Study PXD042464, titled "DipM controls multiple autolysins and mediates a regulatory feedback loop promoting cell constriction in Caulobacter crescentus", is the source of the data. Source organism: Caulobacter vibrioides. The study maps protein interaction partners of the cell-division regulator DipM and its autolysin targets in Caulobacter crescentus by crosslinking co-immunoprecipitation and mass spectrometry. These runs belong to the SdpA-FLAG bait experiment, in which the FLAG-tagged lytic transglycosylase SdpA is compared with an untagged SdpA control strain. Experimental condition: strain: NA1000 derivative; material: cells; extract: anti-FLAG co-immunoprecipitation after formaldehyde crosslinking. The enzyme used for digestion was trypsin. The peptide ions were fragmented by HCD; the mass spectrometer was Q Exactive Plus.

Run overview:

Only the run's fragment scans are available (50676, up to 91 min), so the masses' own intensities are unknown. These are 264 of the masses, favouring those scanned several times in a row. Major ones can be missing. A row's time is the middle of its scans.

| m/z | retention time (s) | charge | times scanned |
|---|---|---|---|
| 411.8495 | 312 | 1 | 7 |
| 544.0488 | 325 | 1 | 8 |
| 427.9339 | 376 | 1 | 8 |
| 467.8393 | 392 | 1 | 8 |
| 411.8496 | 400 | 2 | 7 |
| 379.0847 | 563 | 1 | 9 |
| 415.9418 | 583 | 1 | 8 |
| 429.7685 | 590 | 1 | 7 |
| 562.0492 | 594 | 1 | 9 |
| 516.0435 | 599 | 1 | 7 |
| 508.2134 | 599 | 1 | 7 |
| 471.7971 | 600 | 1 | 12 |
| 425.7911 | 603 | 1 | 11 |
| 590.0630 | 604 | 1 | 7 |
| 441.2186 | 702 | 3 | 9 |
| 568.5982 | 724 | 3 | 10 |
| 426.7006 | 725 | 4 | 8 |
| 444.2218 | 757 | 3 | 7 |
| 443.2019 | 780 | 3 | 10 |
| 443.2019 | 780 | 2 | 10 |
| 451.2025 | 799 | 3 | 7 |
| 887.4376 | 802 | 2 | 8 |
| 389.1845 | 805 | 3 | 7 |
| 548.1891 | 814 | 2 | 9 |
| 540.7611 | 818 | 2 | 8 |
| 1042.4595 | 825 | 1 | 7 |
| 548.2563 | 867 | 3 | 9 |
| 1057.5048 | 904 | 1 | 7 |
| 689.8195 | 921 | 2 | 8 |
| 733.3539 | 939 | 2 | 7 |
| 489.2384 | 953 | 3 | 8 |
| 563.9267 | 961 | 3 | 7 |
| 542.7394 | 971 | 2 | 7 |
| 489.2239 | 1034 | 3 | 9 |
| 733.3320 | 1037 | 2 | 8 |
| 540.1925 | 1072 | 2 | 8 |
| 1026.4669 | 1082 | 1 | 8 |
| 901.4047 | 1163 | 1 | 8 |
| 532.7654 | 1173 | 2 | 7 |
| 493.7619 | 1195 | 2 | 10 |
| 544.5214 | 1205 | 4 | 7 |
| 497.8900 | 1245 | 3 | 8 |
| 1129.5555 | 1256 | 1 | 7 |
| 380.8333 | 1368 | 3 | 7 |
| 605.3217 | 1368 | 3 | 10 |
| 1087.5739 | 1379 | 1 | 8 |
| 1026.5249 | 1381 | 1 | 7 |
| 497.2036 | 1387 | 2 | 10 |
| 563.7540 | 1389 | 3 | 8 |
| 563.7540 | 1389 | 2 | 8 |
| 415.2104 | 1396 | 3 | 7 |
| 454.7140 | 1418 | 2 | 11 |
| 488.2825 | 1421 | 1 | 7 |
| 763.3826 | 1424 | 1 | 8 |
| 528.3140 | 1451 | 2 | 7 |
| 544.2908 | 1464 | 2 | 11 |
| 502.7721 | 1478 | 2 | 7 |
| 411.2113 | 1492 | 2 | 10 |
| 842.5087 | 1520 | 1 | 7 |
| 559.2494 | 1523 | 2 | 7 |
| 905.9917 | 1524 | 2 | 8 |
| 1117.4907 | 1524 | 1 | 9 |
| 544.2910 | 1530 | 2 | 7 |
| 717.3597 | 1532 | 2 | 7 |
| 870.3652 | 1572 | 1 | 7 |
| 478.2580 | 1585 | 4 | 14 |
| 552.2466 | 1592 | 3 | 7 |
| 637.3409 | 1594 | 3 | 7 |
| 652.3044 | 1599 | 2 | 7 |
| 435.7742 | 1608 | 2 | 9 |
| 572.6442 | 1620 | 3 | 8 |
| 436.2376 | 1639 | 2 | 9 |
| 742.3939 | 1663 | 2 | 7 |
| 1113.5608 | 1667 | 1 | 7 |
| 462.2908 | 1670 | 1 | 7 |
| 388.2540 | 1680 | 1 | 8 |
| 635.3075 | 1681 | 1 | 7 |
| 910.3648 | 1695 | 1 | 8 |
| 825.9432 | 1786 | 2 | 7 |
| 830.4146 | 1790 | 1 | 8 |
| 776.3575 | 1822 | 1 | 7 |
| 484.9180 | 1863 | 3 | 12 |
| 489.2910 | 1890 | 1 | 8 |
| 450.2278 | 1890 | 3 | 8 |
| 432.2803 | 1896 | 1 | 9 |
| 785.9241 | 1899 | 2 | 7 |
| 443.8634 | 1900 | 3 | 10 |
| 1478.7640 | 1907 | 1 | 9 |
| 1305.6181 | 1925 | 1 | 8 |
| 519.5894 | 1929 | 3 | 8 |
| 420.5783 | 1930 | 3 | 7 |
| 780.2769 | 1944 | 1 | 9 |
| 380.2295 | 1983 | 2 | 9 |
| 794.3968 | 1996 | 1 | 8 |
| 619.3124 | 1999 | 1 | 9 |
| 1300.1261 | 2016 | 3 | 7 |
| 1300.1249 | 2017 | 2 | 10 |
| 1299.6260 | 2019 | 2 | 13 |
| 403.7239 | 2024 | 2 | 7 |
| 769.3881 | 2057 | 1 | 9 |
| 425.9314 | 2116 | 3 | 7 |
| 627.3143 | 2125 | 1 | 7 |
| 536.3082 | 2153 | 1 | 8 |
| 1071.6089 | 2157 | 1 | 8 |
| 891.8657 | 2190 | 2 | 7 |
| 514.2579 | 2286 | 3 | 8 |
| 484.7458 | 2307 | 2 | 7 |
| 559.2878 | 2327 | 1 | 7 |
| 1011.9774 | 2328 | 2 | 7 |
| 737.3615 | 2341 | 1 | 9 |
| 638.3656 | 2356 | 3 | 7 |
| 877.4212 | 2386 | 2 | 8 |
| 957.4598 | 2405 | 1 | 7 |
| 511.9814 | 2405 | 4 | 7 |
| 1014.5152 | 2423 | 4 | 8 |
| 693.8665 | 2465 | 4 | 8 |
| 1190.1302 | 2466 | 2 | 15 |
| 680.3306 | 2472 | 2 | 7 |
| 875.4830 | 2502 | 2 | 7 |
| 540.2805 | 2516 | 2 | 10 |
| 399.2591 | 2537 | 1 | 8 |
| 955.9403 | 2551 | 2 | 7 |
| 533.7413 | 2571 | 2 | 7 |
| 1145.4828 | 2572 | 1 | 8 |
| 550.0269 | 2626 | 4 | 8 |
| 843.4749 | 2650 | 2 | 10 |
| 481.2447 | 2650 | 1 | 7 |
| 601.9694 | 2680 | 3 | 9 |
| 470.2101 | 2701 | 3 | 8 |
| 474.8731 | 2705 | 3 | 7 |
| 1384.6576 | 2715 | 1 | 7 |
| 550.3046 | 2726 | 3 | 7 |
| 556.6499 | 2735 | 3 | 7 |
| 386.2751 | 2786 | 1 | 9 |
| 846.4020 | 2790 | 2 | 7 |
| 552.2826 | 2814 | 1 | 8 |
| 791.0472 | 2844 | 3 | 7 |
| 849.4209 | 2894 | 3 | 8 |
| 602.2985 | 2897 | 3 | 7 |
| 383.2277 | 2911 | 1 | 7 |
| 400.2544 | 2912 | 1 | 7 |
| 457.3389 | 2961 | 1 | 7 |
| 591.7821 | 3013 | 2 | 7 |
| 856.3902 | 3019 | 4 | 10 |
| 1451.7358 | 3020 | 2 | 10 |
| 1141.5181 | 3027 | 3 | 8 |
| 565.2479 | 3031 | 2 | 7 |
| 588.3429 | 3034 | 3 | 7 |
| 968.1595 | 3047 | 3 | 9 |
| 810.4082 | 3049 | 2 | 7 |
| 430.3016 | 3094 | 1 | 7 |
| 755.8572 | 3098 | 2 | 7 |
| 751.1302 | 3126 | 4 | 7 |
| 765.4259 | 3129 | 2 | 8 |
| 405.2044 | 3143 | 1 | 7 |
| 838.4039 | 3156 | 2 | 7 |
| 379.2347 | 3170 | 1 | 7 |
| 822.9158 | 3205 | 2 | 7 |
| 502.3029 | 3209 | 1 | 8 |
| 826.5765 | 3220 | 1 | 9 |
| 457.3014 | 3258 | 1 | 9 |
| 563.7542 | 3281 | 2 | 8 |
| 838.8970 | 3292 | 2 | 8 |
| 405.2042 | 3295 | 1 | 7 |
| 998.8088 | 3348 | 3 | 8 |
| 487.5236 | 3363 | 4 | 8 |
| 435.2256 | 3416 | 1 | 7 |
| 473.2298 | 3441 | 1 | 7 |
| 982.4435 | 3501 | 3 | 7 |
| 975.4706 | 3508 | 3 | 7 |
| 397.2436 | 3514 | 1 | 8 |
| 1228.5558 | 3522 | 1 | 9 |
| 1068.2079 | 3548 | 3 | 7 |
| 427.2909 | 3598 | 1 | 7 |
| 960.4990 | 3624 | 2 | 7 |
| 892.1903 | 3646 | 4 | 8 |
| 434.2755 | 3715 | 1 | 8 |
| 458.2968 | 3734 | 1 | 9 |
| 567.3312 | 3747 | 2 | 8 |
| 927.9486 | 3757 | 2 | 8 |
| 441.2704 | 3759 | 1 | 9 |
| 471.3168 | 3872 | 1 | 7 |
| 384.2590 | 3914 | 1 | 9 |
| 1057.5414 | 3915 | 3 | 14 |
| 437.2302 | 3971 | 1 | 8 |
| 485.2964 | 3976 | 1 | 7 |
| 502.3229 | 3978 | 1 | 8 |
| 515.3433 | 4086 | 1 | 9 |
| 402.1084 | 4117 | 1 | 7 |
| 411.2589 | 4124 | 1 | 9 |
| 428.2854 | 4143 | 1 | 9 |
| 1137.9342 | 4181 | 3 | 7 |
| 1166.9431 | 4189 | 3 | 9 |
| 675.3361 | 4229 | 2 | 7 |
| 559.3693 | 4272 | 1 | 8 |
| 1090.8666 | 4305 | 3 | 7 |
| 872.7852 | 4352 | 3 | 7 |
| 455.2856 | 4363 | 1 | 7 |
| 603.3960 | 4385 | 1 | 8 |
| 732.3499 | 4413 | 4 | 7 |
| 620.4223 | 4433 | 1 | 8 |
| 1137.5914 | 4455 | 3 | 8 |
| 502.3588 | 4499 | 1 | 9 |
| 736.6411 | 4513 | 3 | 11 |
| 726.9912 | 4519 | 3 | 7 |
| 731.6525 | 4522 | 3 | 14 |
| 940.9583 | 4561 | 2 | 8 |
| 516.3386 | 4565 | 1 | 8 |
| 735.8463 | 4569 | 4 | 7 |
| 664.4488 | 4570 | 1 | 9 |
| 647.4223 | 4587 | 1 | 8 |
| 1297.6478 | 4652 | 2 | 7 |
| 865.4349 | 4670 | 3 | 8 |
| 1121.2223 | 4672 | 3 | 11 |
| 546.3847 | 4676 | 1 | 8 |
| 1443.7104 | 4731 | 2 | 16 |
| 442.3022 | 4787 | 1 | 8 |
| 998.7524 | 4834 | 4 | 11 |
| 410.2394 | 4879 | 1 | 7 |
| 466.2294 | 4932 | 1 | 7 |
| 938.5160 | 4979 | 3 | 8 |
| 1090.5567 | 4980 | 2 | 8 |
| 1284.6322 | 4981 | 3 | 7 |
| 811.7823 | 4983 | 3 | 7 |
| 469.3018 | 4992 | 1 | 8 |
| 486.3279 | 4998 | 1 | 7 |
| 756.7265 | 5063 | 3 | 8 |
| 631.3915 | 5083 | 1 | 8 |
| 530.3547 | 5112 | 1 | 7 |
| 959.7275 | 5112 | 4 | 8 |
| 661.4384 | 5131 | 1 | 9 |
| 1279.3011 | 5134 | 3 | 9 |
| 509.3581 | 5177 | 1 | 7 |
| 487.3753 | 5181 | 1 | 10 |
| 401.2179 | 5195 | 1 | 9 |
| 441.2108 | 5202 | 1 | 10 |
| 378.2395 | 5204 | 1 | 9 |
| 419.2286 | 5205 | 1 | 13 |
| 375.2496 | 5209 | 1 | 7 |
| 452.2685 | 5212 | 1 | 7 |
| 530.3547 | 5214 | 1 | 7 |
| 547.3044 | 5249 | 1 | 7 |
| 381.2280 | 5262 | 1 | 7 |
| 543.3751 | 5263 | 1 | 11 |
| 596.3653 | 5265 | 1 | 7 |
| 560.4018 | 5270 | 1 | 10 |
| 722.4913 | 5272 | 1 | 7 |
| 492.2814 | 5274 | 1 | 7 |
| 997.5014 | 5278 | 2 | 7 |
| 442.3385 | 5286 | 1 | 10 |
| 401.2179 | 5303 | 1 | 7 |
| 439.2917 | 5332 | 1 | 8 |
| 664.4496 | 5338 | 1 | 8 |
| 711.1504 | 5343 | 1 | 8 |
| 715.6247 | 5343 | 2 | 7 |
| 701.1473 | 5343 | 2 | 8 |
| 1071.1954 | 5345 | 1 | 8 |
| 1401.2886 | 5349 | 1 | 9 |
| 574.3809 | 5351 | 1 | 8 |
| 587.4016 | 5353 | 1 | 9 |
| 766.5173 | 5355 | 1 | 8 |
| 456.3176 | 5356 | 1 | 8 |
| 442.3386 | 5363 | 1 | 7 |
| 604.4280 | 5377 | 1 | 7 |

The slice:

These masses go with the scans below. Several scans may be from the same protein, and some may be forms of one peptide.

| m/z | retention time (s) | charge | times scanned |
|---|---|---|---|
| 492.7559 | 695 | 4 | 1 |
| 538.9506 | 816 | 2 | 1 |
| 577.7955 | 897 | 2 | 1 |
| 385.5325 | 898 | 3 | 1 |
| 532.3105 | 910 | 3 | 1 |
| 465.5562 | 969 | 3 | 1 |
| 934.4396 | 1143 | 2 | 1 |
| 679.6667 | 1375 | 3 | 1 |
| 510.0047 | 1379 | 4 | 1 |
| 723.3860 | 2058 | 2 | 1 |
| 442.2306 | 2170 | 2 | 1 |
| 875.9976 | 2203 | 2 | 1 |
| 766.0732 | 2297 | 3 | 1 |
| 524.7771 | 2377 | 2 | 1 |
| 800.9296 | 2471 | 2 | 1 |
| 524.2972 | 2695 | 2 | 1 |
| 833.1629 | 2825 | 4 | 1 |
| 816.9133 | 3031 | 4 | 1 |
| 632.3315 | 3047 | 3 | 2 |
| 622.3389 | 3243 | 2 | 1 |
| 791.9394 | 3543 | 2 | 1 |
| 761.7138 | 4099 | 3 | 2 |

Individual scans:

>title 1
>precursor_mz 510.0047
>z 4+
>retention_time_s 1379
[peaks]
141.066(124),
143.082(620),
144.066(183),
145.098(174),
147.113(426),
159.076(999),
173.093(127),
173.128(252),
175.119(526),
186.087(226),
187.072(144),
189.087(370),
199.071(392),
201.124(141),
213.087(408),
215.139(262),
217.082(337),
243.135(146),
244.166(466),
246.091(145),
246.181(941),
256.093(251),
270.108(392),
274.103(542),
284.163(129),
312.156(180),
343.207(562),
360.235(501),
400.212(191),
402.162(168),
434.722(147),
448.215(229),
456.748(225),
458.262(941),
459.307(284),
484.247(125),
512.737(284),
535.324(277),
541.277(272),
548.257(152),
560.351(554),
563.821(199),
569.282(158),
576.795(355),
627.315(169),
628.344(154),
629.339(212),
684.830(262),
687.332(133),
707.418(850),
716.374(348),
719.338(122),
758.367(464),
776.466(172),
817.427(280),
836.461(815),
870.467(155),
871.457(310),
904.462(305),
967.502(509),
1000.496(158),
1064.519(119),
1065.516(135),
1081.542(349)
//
Fragment matches:
147.113: y1 +K
246.181: y2 +V
458.262: y4 +PD
687.332: y6 +ND
871.457: y8 +IA
1000.496: y9 +E
569.282: y10 2+ +H
541.277: y15 3+
143.082: b2 +AA
758.367: b8
312.156: int PDV
Match: AAASDVKDAAHEIANDPDVK - 0.99
Likely co-fragmented peptide: SADTANMEFTVGKR [z=3] - b2 159.076, y1 175.119, b3 274.103, y3 360.235, y4 459.307, y5 560.351, y6 707.418, y7 836.461, y8 967.502, y9 1081.542

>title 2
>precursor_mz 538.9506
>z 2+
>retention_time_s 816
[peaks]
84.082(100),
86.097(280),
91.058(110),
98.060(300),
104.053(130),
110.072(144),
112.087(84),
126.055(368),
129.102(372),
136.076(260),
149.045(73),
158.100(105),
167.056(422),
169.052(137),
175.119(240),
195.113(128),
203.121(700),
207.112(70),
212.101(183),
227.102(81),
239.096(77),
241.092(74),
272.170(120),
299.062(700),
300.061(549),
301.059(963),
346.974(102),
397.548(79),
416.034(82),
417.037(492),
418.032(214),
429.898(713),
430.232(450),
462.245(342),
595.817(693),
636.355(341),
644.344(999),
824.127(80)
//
Fragment matches: no ion series assigned
Match: unknown

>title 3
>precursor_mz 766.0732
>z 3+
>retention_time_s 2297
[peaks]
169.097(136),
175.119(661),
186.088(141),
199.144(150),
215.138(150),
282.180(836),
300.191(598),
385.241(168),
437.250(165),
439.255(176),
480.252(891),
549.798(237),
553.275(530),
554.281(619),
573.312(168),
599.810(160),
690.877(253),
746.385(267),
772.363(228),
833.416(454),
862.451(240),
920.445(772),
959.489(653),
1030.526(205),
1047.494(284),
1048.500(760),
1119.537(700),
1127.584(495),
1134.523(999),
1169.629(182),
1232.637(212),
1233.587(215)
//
Fragment matches:
175.119: y1 +R
862.451: y7
959.489: y8 +P
480.252: y8 2+
1030.526: y9 +A
1127.584: y10 +P
599.810: y11 2+ +A
549.798: b10 2+
1169.629: b11 +A
169.097: b2-NH3
385.241: int SLLA
Match: KGHYSLLAIDAPAPAVKEMER - 0.90

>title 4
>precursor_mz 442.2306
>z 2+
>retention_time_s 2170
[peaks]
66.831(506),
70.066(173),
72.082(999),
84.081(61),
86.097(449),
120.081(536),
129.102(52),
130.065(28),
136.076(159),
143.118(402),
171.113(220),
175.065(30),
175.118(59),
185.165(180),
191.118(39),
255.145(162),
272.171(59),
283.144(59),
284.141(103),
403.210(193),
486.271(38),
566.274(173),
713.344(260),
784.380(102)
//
Fragment matches:
175.118: y1 +R
272.171: y2 +P
403.210: y3 +M
566.274: y4 +Y
713.344: y5 +F
784.380: y6 +A
171.113: b2 +VA
255.145: y2-NH3
143.118: a2
70.066: imm P
72.082: imm V
120.081: imm F
136.076: imm Y
Match: VAFYMPR - 0.99

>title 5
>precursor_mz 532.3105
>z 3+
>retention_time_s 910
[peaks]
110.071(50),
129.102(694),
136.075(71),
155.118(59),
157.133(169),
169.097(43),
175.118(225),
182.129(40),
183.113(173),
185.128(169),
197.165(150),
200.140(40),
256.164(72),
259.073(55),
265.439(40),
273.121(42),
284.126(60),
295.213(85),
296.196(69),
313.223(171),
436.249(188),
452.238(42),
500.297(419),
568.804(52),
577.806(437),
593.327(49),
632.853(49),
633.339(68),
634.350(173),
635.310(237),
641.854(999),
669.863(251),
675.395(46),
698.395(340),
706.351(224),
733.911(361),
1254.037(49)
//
Fragment matches:
675.395: y6
500.297: y9 2+ +APR
593.327: y11 2+ +AD
641.854: y12 2+ +P
698.395: y13 2+ +L
733.911: y14 2+ +A
200.140: b2 +KA
313.223: b3 +L
129.102: y1-H2O
632.853: y12-H2O 2+
633.339: y12-NH3 2+
182.129: b2-H2O
183.113: b2-NH3
295.213: b3-H2O
296.196: b3-NH3
157.133: int AL-CO
169.097: int PA
185.128: int AL
284.126: int PAD
Match: KALPADAPRPGAFRK - 0.90

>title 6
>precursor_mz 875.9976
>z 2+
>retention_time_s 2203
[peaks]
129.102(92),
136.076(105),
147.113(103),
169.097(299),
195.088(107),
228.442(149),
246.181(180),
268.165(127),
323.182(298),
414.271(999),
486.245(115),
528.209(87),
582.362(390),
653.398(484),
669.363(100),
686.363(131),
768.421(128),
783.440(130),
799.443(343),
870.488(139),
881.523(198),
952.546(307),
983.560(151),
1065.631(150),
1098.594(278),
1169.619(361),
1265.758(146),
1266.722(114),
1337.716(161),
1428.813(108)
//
Compared with scan 3, this peptide measures about 545.22 Da lighter. The peaks in common include that scan's b11. Shifted by that mass: scan 3's y8 to 414.271 (y4 here), y10 to 582.362 (y6 here).
Fragment matches:
147.113: y1 +K
246.181: y2 +V
414.271: y4 +PA
582.362: y6 +PA
653.398: y7 +A
768.421: y8 +D
881.523: y9 +I
952.546: y10 +A
1065.631: y11 +L
1265.758: y13 +SL
1428.813: y14 +Y
783.440: y15 2+ +H
323.182: b3 +KGH
486.245: b4 +Y
686.363: b6 +SL
799.443: b7 +L
870.488: b8 +A
983.560: b9 +I
1098.594: b10 +D
1169.619: b11 +A
1337.716: b13 +PA
669.363: b13 2+
129.102: y1-H2O
169.097: b2-NH3
195.088: int GH
268.165: int PAV
136.076: imm Y
Match: KGHYSLLAIDAPAPAVK - 0.99

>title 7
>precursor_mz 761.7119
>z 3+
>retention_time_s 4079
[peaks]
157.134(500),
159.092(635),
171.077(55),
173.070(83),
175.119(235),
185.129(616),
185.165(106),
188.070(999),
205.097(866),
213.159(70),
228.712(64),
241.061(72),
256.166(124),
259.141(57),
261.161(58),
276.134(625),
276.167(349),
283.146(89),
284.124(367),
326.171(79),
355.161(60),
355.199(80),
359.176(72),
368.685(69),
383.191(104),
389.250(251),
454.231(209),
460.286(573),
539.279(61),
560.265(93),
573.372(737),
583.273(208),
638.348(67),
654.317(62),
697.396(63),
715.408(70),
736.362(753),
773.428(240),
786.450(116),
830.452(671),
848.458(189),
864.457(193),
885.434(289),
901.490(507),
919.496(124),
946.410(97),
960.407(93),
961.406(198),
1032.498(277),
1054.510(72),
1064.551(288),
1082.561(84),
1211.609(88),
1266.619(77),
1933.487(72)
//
Fragment matches: no ion series assigned
Match: none found

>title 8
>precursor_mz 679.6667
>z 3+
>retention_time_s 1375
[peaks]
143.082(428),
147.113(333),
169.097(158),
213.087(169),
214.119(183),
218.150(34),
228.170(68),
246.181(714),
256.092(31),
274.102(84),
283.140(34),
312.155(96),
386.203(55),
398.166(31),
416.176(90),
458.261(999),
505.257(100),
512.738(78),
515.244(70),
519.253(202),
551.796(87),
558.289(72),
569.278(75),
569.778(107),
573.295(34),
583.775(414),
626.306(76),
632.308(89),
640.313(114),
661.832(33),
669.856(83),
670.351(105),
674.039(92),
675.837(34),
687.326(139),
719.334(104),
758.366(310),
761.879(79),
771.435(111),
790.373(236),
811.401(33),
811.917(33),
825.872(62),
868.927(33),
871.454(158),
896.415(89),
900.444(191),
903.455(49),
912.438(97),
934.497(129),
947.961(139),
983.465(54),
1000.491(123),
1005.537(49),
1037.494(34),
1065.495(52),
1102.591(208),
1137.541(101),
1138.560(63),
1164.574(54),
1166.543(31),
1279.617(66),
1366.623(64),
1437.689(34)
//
The same neutral mass as scan 1, at another charge and at about the same time. Shared peaks include scan 1's b8, y1, y2, y4, y6, y8, y9 and y10 2+.
Fragment matches:
147.113: y1 +K
246.181: y2 +V
458.261: y4 +PD
573.295: y5 +D
687.326: y6 +N
871.454: y8 +IA
1000.491: y9 +E
1137.541: y10 +H
569.278: y10 2+
761.879: y14 2+
811.401: y15 2+ +V
868.927: y16 2+ +D
912.438: y17 2+ +S
947.961: y18 2+ +A
632.308: y18 3+
983.465: y19 2+ +A
143.082: b2 +AA
214.119: b3 +A
416.176: b5 +SD
515.244: b6 +V
758.366: b8 +KD
900.444: b10 +AA
1037.494: b11 +H
519.253: b11 2+
1166.543: b12 +E
583.775: b12 2+
1279.617: b13 +I
640.313: b13 2+
675.837: b14 2+ +A
790.373: b16 2+ +ND
896.415: b18 2+ +PD
228.170: y2-H2O
283.140: b4-H2O
398.166: b5-H2O
626.306: b7-NH3
213.087: int DP
256.092: int ASD-H2O
274.102: int ASD
312.155: int PDV
386.203: int KDAA
Match: AAASDVKDAAHEIANDPDVK - 0.99

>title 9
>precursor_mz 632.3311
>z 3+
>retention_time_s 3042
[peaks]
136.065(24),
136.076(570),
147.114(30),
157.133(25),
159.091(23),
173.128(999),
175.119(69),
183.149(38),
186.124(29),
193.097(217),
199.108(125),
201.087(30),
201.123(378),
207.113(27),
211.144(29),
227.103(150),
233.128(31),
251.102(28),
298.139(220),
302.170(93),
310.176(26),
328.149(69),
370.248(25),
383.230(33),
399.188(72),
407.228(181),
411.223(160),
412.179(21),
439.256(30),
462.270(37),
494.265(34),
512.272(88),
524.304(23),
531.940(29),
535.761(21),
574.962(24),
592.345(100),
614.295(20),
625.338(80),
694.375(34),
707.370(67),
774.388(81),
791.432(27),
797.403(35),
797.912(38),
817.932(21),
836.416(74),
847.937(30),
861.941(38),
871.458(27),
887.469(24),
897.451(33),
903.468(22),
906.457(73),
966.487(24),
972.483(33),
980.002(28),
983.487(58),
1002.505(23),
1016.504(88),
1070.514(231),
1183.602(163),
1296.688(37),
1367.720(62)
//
Fragment matches:
147.114: y1 +K
310.176: y2 +Y
407.228: y3 +P
592.345: y5 +GK
707.370: y6 +D
836.416: y7 +E
983.487: y8 +F
1070.514: y9 +S
535.761: y9 2+
1183.602: y10 +I
1296.688: y11 +L
1367.720: y12 +A
797.403: y14 2+ +PE
531.940: y14 3+
847.937: y15 2+ +T
201.123: b2 +SI
302.170: b3 +T
694.375: b7-H2O
173.128: a2
186.124: int GK
199.108: int TP
201.087: int EA
227.103: int PE
298.139: int PEA
328.149: int TPE
399.188: int TPEA
411.223: int PEAL
524.304: int PEALI
136.076: imm Y
Match: SITPEALISFEDGKPYK - 0.99

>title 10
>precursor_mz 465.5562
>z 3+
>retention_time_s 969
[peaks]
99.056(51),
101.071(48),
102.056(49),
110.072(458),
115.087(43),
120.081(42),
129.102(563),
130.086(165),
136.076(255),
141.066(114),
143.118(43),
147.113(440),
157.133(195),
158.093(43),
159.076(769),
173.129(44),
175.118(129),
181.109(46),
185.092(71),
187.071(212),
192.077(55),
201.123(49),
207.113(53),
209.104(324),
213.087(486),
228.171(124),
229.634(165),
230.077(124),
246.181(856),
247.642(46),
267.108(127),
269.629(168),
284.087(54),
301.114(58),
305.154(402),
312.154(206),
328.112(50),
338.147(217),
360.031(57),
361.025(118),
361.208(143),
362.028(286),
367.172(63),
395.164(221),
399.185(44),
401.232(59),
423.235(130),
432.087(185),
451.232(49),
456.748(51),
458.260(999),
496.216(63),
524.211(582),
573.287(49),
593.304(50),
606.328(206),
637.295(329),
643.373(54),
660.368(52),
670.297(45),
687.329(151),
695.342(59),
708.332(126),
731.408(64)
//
Compared with scan 8, this peptide measures about 642.33 Da lighter. Recurring here: scan 8's y1, y2, y4, y5 and y6. Shifted by that mass: scan 8's b11 to 395.164 (b4 here), b12 to 524.211 (b5 here), b13 to 637.295 (b6 here).
Fragment matches:
147.113: y1 +K
246.181: y2 +V
361.208: y3 +D
181.109: y3 2+
458.260: y4 +P
229.634: y4 2+
573.287: y5 +D
687.329: y6 +N
187.071: b2 +DA
395.164: b4 +AH
524.211: b5 +E
637.295: b6 +I
708.332: b7 +A
129.102: y1-H2O
130.086: y1-NH3
228.171: y2-H2O
670.297: y6-NH3
159.076: a2
367.172: a4
496.216: a5
185.092: int DP-CO
209.104: int AH
213.087: int DP
230.077: int ND
267.108: int HE
301.114: int AND
312.154: int PDV
328.112: int DPD
338.147: int AHE
451.232: int AHEI
102.056: imm E
110.072: imm H
Match: DAAHEIANDPDVK - 0.99

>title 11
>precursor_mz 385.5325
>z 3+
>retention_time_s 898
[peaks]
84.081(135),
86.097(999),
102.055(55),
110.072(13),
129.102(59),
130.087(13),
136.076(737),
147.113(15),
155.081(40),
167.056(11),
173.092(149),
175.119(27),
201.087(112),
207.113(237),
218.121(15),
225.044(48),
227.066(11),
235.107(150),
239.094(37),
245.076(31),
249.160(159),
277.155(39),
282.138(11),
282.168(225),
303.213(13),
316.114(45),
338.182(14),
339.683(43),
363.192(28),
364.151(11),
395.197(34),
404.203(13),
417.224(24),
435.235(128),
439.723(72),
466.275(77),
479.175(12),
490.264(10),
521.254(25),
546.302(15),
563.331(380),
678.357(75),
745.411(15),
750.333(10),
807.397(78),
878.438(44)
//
Fragment matches:
147.113: y1 +K
303.213: y2 +R
466.275: y3 +Y
563.331: y4 +P
282.168: y4 2+
678.357: y5 +D
339.683: y5 2+
807.397: y6 +E
404.203: y6 2+
878.438: y7 +A
439.723: y7 2+
521.254: y8 2+ +Y
277.155: b2 +IY
129.102: y1-H2O
130.087: y1-NH3
546.302: y4-NH3
395.197: y6-H2O 2+
249.160: a2
173.092: int AE-CO
201.087: int AE
207.113: int YA-CO
227.066: int ED-H2O
235.107: int YA
245.076: int ED
316.114: int AED
364.151: int YAE
417.224: int PYR
479.175: int YAED
84.081: imm K-NH3
86.097: imm L/I
102.055: imm E
136.076: imm Y
Match: IYAEDPYRK - 0.99

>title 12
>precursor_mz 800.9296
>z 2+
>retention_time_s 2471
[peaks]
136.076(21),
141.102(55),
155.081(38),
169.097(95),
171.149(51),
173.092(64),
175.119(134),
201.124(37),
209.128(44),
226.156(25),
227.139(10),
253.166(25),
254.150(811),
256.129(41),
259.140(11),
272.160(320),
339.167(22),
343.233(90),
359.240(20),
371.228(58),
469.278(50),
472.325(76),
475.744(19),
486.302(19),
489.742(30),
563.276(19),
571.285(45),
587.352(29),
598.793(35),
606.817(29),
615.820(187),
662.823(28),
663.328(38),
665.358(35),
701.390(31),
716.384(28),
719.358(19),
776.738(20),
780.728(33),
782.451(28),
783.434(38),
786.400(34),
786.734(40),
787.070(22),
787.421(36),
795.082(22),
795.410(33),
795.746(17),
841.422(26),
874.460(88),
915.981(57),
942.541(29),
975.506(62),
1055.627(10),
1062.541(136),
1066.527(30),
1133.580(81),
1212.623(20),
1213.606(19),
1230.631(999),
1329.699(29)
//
Fragment matches:
175.119: y1 +R
359.240: y3 +LA
472.325: y4 +I
587.352: y5 +D
787.421: y7 +AE
874.460: y8 +S
975.506: y9 +T
1062.541: y10 +S
1133.580: y11 +A
1230.631: y12 +P
615.820: y12 2+
1329.699: y13 +V
665.358: y13 2+
173.092: b2 +AT
272.160: b3 +V
371.228: b4 +V
1212.623: y12-H2O
1213.606: y12-NH3
606.817: y12-H2O 2+
155.081: b2-H2O
254.150: b3-H2O
343.233: a4
141.102: int PA-CO
169.097: int PA
201.124: int TV
256.129: int PAS
Match: ATVVPASTSAEDILAR - 0.99

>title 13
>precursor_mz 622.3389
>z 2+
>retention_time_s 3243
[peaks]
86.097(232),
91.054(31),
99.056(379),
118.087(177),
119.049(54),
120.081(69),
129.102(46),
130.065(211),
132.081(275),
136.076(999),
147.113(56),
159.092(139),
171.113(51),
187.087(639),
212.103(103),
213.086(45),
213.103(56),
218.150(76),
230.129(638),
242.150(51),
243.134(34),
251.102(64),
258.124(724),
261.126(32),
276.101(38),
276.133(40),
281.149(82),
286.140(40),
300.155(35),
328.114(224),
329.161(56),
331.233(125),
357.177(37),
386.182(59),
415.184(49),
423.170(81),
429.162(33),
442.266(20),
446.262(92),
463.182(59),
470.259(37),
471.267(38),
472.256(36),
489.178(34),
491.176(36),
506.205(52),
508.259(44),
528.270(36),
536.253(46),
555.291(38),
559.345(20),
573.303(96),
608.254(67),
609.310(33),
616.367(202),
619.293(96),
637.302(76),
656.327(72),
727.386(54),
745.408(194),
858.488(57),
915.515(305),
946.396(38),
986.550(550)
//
Fragment matches:
147.113: y1 +K
218.150: y2 +A
331.233: y3 +L
446.262: y4 +D
559.345: y5 +L
616.367: y6 +G
745.408: y7 +E
858.488: y8 +L
915.515: y9 +G
986.550: y10 +A
258.124: b2 +AW
329.161: b3 +A
386.182: b4 +G
129.102: y1-H2O
230.129: a2
171.113: int GL
242.150: int AGL
243.134: int LE
286.140: int GLD
300.155: int GLE
357.177: int GLEG
415.184: int EGLD
86.097: imm L/I
159.092: imm W
Match: AWAGLEGLDLAK - 0.99

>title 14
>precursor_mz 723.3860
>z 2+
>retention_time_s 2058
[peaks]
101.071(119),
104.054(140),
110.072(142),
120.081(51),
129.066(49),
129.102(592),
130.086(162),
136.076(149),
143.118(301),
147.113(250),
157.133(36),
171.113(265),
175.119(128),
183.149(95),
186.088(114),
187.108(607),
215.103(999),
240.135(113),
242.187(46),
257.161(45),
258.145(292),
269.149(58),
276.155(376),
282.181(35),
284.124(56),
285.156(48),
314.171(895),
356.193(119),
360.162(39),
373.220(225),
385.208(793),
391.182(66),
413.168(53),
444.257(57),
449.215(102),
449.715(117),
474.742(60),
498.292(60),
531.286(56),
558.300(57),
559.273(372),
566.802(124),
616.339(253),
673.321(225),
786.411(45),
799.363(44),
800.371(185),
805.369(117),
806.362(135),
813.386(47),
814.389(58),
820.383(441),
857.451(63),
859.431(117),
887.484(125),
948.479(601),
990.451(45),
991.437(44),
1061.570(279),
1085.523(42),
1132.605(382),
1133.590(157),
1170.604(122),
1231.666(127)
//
Fragment matches:
147.113: y1 +K
276.155: y2 +E
391.182: y3 +D
559.273: y5 +PA
673.321: y6 +N
820.383: y7 +F
948.479: y8 +K
474.742: y8 2+
1061.570: y9 +I
531.286: y9 2+
1132.605: y10 +A
566.802: y10 2+
1231.666: y11 +V
616.339: y11 2+
215.103: b2 +DV
314.171: b3 +V
385.208: b4 +A
498.292: b5 +I
444.257: b8 2+ +KFN
1170.604: b11 +PAD
129.102: y1-H2O
130.086: y1-NH3
258.145: y2-H2O
187.108: a2
143.118: int VA-CO
171.113: int VA
242.187: int IK
284.124: int PAD
413.168: int PADE
120.081: imm F
Match: DVVAIKFNPADEK - 0.99

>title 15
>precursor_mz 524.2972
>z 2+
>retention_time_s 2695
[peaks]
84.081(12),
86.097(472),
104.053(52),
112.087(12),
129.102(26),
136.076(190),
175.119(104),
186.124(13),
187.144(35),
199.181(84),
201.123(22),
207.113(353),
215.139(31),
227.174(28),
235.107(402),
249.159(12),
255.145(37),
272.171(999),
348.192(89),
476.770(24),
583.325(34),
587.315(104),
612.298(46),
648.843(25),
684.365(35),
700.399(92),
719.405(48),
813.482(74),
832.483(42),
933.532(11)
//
Fragment matches:
175.119: y1 +R
272.171: y2 +P
587.315: y5 +SLD
700.399: y6 +L
813.482: y7 +L
235.107: b2 +AY
348.192: b3 +L
255.145: y2-NH3
207.113: a2
199.181: int LL-CO
201.123: int LS
227.174: int LL
86.097: imm L/I
112.087: imm R-NH3
136.076: imm Y
Match: AYLLSLDPR - 0.99

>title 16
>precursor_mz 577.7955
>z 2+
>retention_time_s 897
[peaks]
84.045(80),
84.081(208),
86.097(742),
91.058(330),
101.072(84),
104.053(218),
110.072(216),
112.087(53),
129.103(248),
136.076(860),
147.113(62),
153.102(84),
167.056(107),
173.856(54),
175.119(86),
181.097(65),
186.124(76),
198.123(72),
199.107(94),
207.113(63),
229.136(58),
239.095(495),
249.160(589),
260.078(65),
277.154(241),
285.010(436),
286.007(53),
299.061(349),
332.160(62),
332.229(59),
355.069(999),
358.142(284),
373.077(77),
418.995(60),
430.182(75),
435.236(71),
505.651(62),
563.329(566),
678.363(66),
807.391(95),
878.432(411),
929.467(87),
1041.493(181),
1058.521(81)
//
The same neutral mass as scan 11, at another charge and at about the same time. Recurring here: scan 11's b2, y1, y4, y5, y6 and y7.
Fragment matches:
147.113: y1 +K
563.329: y4 +PYR
678.363: y5 +D
807.391: y6 +E
878.432: y7 +A
1041.493: y8 +Y
277.154: b2 +IY
129.103: y1-H2O
249.160: a2
84.045: imm E-H2O
84.081: imm K-NH3
86.097: imm L/I
112.087: imm R-NH3
136.076: imm Y
Match: IYAEDPYRK - 0.99

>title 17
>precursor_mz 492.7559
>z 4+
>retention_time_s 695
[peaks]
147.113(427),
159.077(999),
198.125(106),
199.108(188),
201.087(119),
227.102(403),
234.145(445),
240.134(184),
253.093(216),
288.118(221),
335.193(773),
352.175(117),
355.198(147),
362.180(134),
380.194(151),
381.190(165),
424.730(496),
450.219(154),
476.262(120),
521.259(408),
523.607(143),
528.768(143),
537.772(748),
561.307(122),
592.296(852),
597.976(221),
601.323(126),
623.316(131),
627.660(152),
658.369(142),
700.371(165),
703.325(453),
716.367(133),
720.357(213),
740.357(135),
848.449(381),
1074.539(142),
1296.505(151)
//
Fragment matches:
147.113: y1 +K
234.145: y2 +S
335.193: y3 +T
450.219: y4 +D
521.259: y5 +A
592.296: y6 +A
720.357: y7 +Q
848.449: y8 +K
424.730: y8 2+
1074.539: y10 +PE
537.772: y10 2+
658.369: y12 2+ +KL
627.660: y17 3+
159.077: b2 +SA
288.118: b3 +E
703.325: y7-NH3
528.768: y10-H2O 2+
199.108: int PE-CO
201.087: int AE
227.102: int PE
253.093: int HD
355.198: int PEK
362.180: int ELH-H2O
380.194: int ELH
381.190: int HDK
Match: SAELHDKLPEKQAADTSK - 0.99

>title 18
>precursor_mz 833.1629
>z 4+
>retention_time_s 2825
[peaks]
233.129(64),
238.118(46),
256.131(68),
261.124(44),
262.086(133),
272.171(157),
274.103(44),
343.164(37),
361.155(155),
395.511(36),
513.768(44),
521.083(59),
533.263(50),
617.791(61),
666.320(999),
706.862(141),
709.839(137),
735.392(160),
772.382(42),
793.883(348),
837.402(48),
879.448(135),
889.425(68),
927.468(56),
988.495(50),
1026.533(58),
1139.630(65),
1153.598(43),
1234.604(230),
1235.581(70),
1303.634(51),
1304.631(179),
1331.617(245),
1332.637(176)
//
Fragment matches:
272.171: y2 +PR
735.392: y6
879.448: y8 +GS
1234.604: y11 +PEE
617.791: y11 2+
1331.617: y12 +P
666.320: y12 2+
709.839: y13 2+ +S
793.883: y15 2+ +PA
837.402: y16 2+ +S
261.124: b2 +YP
927.468: b8
1026.533: b9 +V
513.768: b9 2+
1139.630: b10 +L
706.862: b13 2+ +SEG
772.382: b14 2+ +M
233.129: a2
238.118: int SPA-H2O
256.131: int SPA
274.103: int SEG
343.164: int DQV
Match: YPPGRLDQVLSEGMLSPASPPEEGSPQTHPR - 0.90

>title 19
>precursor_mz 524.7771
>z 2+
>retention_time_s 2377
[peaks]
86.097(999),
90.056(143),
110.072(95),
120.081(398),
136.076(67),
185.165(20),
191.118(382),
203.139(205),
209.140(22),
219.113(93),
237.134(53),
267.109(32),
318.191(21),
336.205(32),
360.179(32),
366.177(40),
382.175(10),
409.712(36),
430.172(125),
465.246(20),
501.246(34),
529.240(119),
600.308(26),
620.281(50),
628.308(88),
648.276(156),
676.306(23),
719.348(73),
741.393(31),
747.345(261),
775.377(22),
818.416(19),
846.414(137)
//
Fragment matches:
90.056: y1 +A
203.139: y2 +I
219.113: b2 +AF
382.175: b3 +Y
648.276: b5 +EH
747.345: b6 +V
846.414: b7 +V
191.118: a2
620.281: a5
719.348: a6
818.416: a7
209.140: int HV-CO
237.134: int HV
267.109: int EH
336.205: int HVV
366.177: int EHV
430.172: int YEH
465.246: int EHVV
529.240: int YEHV
86.097: imm L/I
110.072: imm H
120.081: imm F
136.076: imm Y
Match: AFYEHVVIA - 0.98

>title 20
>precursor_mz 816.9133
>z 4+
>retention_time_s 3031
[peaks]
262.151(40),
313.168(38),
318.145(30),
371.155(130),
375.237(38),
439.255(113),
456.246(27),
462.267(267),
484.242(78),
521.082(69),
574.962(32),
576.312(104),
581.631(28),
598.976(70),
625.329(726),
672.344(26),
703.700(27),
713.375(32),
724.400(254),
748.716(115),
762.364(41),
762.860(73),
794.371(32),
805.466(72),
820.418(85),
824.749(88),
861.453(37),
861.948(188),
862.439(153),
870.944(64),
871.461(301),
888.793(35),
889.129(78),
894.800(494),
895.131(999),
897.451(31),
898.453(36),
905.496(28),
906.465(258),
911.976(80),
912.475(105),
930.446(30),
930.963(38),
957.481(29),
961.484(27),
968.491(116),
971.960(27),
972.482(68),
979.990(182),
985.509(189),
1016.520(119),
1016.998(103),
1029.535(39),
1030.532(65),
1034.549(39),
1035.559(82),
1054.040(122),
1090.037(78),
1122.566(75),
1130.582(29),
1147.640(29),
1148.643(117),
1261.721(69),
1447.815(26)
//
Fragment matches: no ion series assigned
Match: none found

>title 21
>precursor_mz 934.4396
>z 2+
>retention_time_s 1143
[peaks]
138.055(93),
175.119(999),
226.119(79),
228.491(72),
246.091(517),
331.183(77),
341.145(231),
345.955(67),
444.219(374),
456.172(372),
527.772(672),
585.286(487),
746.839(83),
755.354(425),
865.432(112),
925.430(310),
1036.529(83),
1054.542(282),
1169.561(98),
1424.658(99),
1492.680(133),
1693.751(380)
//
Fragment matches:
175.119: y1 +R
444.219: y4 +PGD
1054.542: y10
527.772: y10 2+
1169.561: y11 +D
585.286: y11 2+
755.354: y14 2+ +PQD
246.091: b3 +GGM
1424.658: b14
1693.751: b17 +PGD
865.432: y8-NH3
1036.529: y10-H2O
1492.680: y14-NH3
746.839: y14-NH3 2+
925.430: precursor-H2O 2+
226.119: int PQ
341.145: int PQD
456.172: int PQDD
Match: GGMLPQDDTAPGQRPGDR - 0.90

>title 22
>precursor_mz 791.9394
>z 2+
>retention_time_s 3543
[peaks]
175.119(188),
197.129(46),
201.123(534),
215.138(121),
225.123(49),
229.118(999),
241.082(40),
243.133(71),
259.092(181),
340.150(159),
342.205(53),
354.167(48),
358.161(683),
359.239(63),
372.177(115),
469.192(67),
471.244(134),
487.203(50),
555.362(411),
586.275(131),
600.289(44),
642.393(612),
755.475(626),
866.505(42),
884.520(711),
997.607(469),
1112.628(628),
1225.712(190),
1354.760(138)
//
Fragment matches:
175.119: y1 +R
359.239: y3 +LA
555.362: y5 +PV
642.393: y6 +S
755.475: y7 +L
884.520: y8 +E
997.607: y9 +L
1112.628: y10 +D
1225.712: y11 +L
1354.760: y12 +E
229.118: b2 +VE
358.161: b3 +E
471.244: b4 +L
586.275: b5 +D
866.505: y8-H2O
340.150: b3-H2O
201.123: a2
197.129: int PV
215.138: int EL-CO
225.123: int EL-H2O
241.082: int EE-H2O
243.133: int EL
259.092: int EE
342.205: int LDL
354.167: int EEL-H2O
372.177: int EEL
487.203: int EELD
Match: VEELDLELSPVLAR - 0.99

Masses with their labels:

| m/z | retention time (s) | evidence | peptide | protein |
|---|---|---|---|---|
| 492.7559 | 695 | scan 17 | SAELHDKLPEKQAADTSK | propionyl-CoA carboxylase (A0A0H3CA85) |
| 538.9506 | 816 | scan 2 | unlabelled | - |
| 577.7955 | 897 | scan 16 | IYAEDPYRK | propionyl-CoA carboxylase (A0A0H3CA85) |
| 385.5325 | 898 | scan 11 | IYAEDPYRK | propionyl-CoA carboxylase (A0A0H3CA85) |
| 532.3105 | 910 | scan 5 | KALPADAPRPGAFRK | rplC |
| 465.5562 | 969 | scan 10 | DAAHEIANDPDVK | Conserved cell surface protein (A0A0H3C471) |
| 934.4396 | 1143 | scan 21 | GGMLPQDDTAPGQRPGDR | bamE |
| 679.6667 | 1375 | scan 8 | AAASDVKDAAHEIANDPDVK | Conserved cell surface protein (A0A0H3C471) |
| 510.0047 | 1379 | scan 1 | AAASDVKDAAHEIANDPDVK | Conserved cell surface protein (A0A0H3C471) |
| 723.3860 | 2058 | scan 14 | DVVAIKFNPADEK | bamE |
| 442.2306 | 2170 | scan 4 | VAFYMPR | bamE |
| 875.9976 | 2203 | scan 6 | KGHYSLLAIDAPAPAVK | rpsF |
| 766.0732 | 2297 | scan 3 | KGHYSLLAIDAPAPAVKEMER | rpsF |
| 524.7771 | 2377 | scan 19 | AFYEHVVIA | rpsF |
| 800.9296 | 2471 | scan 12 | ATVVPASTSAEDILAR | carA |
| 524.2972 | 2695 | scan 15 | AYLLSLDPR | Cytochrome c family protein (A0A0H3CC63) |
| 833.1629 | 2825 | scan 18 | YPPGRLDQVLSEGMLSPASPPEEGSPQTHPR | Cytochrome c family protein (A0A0H3CC63) |
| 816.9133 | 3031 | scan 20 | unlabelled | - |
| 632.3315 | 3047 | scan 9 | SITPEALISFEDGKPYK | mucR1 |
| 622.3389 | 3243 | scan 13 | AWAGLEGLDLAK | carA |
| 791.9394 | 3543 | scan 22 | VEELDLELSPVLAR | rpsF |
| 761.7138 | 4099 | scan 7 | unlabelled | - |

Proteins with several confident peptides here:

- Scans 1, 8 and 10: 2 peptides of Conserved cell surface protein (CCNA_00282, A0A0H3C471). These scans cover residues 36-55 of its 110 residues.
- Scans 3, 6, 19 and 22: 4 peptides of Small ribosomal subunit protein bS6 (rpsF, B8GVN6). These scans cover residues 2-10, 57-77 and 93-106 of its 126 residues.
- Scans 4, 14 and 21: 3 peptides of Beta-barrel assembly machine (BAM) protein BamE (bamE, A0A0H3C826). These scans cover residues 78-84, 89-101 and 143-160 of its 160 residues.
- Scans 11, 16 and 17: 2 peptides of propionyl-CoA carboxylase (CCNA_02261, A0A0H3CA85). These scans cover residues 339-347 and 584-601 of its 669 residues.
- Scans 12 and 13: 2 peptides of Carbamoyl phosphate synthase small chain (carA, Q9A4J7). These scans cover residues 161-172 and 225-240 of its 388 residues.
- Scans 15 and 18: 2 peptides of Cytochrome c family protein (CCNA_03065, A0A0H3CC63). These scans cover residues 70-100 and 116-124 of its 124 residues.